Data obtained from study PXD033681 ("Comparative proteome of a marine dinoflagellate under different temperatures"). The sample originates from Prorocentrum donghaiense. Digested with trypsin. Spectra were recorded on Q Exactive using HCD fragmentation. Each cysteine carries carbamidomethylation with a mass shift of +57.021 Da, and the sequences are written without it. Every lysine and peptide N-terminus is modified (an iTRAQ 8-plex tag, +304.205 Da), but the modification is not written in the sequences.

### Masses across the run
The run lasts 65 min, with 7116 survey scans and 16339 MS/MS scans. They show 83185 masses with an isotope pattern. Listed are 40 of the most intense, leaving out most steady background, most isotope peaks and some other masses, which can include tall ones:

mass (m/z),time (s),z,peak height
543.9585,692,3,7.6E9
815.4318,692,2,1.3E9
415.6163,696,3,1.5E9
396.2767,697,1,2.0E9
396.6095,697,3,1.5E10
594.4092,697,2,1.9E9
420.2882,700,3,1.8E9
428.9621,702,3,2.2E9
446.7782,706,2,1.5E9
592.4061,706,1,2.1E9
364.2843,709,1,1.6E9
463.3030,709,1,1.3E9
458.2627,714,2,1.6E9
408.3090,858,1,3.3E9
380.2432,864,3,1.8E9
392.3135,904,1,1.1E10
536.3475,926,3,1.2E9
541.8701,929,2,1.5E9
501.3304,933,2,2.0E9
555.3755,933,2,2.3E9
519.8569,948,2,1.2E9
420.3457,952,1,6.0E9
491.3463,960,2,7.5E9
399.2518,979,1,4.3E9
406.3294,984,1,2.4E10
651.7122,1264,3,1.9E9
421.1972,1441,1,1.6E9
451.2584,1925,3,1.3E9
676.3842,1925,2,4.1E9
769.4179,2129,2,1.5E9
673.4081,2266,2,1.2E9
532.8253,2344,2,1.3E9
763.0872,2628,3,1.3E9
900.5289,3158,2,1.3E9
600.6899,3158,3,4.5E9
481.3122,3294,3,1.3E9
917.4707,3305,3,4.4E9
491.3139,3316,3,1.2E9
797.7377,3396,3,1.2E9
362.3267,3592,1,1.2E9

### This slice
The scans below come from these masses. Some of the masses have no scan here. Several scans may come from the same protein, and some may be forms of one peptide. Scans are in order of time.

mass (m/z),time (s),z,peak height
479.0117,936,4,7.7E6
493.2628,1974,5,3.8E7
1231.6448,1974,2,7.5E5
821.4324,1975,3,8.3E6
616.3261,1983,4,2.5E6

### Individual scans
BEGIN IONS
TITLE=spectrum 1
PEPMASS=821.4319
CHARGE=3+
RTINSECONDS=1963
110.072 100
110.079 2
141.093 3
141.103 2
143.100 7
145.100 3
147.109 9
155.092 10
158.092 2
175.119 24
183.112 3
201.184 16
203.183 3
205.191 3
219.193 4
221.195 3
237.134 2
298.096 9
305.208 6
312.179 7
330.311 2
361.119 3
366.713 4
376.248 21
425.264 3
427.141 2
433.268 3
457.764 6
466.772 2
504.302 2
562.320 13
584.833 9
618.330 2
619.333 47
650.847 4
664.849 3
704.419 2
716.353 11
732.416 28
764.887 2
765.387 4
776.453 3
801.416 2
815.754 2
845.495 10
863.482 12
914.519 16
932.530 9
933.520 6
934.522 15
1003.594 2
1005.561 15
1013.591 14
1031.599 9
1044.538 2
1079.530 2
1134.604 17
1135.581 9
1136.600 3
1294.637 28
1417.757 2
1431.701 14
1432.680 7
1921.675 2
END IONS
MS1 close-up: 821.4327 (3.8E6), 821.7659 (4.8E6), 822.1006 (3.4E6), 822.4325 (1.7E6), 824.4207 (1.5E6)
Leading candidate: AGADIISVHCEAASTIHLHR - 99%
Explained peaks:
| m/z | ion |
|---|---|
| 175.12 | y1 |
| 312.18 | y2 |
| 425.26 | y3 |
| 562.32 | y4 |
| 776.45 | y6 |
| 863.48 | y7 |
| 934.52 | y8 |
| 1005.56 | y9 |
| 1134.60 | y10 |
| 1294.64 | y11 |
| 1431.70 | y12 |
| 716.35 | y12^2 |
| 376.25 | b1 |
| 433.27 | b2 |
| 504.30 | b3 |
| 619.33 | b4 |
| 732.42 | b5 |
| 845.50 | b6 |
| 932.53 | b7 |
| 1031.60 | b8 |
| 584.83 | b9^2 |
| 664.85 | b10^2 |
| 764.89 | b12^2 |
| 158.09 | y1-17 |
| 914.52 | b7-18 |
| 1013.59 | b8-18 |
| 1135.58 | b19-18^2 |
| 704.42 | a5 |
| 815.75 | precursor-17^3 |
| 237.13 | int. VH |
| 298.10 | int. HC |
| 361.12 | int. CEA |
| 427.14 | int. HCE |
| 110.07 | immonium H |
| 765.39 | b12^2 iso1 |

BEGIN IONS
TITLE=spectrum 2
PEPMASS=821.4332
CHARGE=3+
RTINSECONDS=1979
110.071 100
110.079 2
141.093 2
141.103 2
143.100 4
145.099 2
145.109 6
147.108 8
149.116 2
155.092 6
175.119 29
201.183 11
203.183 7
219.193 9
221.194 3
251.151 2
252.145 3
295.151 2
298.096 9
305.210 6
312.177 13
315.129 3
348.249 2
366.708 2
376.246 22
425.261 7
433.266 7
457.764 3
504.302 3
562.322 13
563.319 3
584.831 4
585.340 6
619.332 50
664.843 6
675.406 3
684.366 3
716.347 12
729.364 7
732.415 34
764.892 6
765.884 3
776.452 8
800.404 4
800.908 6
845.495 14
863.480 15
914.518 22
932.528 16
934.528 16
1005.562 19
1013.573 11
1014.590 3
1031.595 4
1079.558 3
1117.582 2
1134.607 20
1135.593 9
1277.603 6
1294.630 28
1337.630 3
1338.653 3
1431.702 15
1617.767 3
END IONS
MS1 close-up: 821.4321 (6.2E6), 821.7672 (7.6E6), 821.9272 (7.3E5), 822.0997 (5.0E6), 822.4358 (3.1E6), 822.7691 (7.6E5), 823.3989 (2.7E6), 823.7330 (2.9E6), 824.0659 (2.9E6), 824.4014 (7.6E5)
Same precursor as scan 1 and at about the same time. Shared peaks include scan 1's y6, y7, y8, y9, y10, y11, y12 and y12^2.
Leading candidate: AGADIISVHCEAASTIHLHR - 99%
Explained peaks:
| m/z | ion |
|---|---|
| 175.12 | y1 |
| 312.18 | y2 |
| 425.26 | y3 |
| 562.32 | y4 |
| 675.41 | y5 |
| 776.45 | y6 |
| 863.48 | y7 |
| 934.53 | y8 |
| 1005.56 | y9 |
| 1134.61 | y10 |
| 1294.63 | y11 |
| 1431.70 | y12 |
| 716.35 | y12^2 |
| 765.88 | y13^2 |
| 1617.77 | y14 |
| 376.25 | b1 |
| 433.27 | b2 |
| 504.30 | b3 |
| 619.33 | b4 |
| 732.42 | b5 |
| 845.50 | b6 |
| 932.53 | b7 |
| 1031.60 | b8 |
| 584.83 | b9^2 |
| 664.84 | b10^2 |
| 729.36 | b11^2 |
| 764.89 | b12^2 |
| 800.40 | b13^2 |
| 295.15 | y2-17 |
| 1117.58 | y10-17 |
| 1277.60 | y11-17 |
| 914.52 | b7-18 |
| 1013.57 | b8-18 |
| 1135.59 | b19-18^2 |
| 348.25 | a1 |
| 251.15 | int. IH |
| 298.10 | int. HC |
| 110.07 | immonium H |
| 305.21 | cleaved tag |
| 800.91 | b13^2 iso1 |

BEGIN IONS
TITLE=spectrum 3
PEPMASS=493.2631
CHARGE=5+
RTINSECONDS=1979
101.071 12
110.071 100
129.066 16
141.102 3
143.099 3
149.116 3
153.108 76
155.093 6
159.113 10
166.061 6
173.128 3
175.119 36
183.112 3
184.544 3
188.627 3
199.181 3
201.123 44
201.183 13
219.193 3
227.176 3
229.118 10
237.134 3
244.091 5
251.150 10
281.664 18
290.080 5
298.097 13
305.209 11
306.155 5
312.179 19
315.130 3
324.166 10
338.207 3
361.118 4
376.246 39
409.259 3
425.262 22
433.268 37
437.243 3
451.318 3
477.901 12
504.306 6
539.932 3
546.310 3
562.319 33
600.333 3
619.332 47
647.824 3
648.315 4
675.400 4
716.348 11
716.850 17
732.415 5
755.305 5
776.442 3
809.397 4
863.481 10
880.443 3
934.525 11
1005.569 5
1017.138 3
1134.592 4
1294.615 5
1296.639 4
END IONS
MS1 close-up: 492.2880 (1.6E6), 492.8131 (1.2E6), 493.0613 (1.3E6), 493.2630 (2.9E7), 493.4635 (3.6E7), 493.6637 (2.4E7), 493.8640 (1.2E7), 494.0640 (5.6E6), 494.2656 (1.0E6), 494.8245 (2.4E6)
The same neutral mass as scan 2, in a different charge state and at about the same time. Shared peaks include scan 2's y5, y6, y7, y8, y9, y10, y11 and y12^2.
Leading candidate: AGADIISVHCEAASTIHLHR - 99%
Explained peaks:
| m/z | ion |
|---|---|
| 175.12 | y1 |
| 312.18 | y2 |
| 425.26 | y3 |
| 562.32 | y4 |
| 281.66 | y4^2 |
| 675.40 | y5 |
| 338.21 | y5^2 |
| 776.44 | y6 |
| 863.48 | y7 |
| 934.53 | y8 |
| 1005.57 | y9 |
| 1134.59 | y10 |
| 1294.62 | y11 |
| 647.82 | y11^2 |
| 716.35 | y12^2 |
| 477.90 | y12^3 |
| 809.40 | y14^2 |
| 539.93 | y14^3 |
| 376.25 | b1 |
| 433.27 | b2 |
| 504.31 | b3 |
| 619.33 | b4 |
| 732.42 | b5 |
| 101.07 | int. GA-28 |
| 129.07 | int. GA |
| 173.13 | int. IS-28 |
| 183.11 | int. IS-18 |
| 199.18 | int. II-28 |
| 201.12 | int. IS |
| 227.18 | int. II |
| 229.12 | int. DI |
| 237.13 | int. VH |
| 244.09 | int. GAD |
| 251.15 | int. IH |
| 290.08 | int. CE |
| 298.10 | int. HC |
| 306.16 | int. SVH-18 |
| 324.17 | int. SVH |
| 361.12 | int. CEA |
| 110.07 | immonium H |
| 305.21 | cleaved tag |
| 716.85 | y12^2 iso1 |

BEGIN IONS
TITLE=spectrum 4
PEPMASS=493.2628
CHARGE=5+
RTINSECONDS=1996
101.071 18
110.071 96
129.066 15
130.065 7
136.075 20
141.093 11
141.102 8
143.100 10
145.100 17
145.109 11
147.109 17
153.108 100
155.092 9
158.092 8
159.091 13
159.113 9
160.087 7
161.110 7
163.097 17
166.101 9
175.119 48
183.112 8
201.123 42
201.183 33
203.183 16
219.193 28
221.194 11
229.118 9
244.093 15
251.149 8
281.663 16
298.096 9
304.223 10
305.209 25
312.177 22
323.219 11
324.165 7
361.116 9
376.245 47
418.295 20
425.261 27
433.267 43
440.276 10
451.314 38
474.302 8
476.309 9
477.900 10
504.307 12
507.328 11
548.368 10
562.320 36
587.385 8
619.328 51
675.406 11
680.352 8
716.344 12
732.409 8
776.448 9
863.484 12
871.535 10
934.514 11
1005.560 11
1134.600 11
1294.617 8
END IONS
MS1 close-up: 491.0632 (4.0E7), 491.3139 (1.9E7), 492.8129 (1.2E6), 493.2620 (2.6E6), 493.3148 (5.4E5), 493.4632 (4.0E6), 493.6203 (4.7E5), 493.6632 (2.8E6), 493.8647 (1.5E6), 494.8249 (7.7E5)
The same neutral mass as scan 2, in a different charge state and at about the same time. The peaks in common include scan 2's y5, y6, y7, y8, y9, y10, y11 and y12^2.
Leading candidate: AGADIISVHCEAASTIHLHR - 99%
Explained peaks:
| m/z | ion |
|---|---|
| 175.12 | y1 |
| 312.18 | y2 |
| 425.26 | y3 |
| 562.32 | y4 |
| 281.66 | y4^2 |
| 675.41 | y5 |
| 776.45 | y6 |
| 863.48 | y7 |
| 934.51 | y8 |
| 1005.56 | y9 |
| 1134.60 | y10 |
| 1294.62 | y11 |
| 716.34 | y12^2 |
| 477.90 | y12^3 |
| 376.25 | b1 |
| 433.27 | b2 |
| 504.31 | b3 |
| 619.33 | b4 |
| 732.41 | b5 |
| 158.09 | y1-17 |
| 476.31 | a3 |
| 101.07 | int. GA-28 |
| 129.07 | int. GA |
| 183.11 | int. IS-18 |
| 201.12 | int. IS |
| 229.12 | int. DI |
| 244.09 | int. GAD |
| 251.15 | int. IH |
| 298.10 | int. HC |
| 324.17 | int. SVH |
| 361.12 | int. CEA |
| 110.07 | immonium H |
| 305.21 | cleaved tag |

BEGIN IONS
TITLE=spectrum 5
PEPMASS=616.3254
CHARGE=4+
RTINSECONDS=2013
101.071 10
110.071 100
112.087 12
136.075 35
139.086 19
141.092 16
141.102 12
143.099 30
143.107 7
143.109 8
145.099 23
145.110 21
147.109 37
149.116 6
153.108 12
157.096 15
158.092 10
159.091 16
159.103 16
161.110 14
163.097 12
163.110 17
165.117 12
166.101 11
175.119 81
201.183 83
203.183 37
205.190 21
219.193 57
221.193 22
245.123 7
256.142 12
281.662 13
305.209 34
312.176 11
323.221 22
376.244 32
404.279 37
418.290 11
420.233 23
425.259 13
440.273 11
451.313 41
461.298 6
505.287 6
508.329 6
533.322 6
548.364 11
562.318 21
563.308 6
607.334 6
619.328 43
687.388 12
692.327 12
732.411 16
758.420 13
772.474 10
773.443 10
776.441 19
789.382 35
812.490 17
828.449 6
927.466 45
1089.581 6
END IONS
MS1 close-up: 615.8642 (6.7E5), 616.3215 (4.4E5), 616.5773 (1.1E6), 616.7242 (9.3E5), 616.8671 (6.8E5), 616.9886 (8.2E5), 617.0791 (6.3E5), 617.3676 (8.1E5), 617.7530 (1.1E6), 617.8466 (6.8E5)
Same neutral mass as scan 1, at another charge. Shared peaks include scan 1's b1, b4, b5, y1, y2, y3, y4 and y6.
Leading candidate: AGADIISVHCEAASTIHLHR - 90%
Explained peaks:
| m/z | ion |
|---|---|
| 175.12 | y1 |
| 312.18 | y2 |
| 425.26 | y3 |
| 562.32 | y4 |
| 281.66 | y4^2 |
| 776.44 | y6 |
| 376.24 | b1 |
| 619.33 | b4 |
| 732.41 | b5 |
| 158.09 | y1-17 |
| 110.07 | immonium H |
| 112.09 | immonium R-17 |
| 305.21 | cleaved tag |

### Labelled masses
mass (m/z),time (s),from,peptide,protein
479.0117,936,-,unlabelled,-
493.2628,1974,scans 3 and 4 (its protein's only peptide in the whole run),AGADIISVHCEAASTIHLHR,ribulose-phosphate 3-epimerase (A0ABN9PRF4) (rests on one peptide)
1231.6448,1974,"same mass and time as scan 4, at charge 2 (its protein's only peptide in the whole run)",AGADIISVHCEAASTIHLHR,ribulose-phosphate 3-epimerase (A0ABN9PRF4) (rests on one peptide)
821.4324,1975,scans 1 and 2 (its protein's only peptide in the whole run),AGADIISVHCEAASTIHLHR,ribulose-phosphate 3-epimerase (A0ABN9PRF4) (rests on one peptide)
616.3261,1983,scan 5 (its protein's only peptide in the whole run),AGADIISVHCEAASTIHLHR,ribulose-phosphate 3-epimerase (A0ABN9PRF4) (rests on one peptide)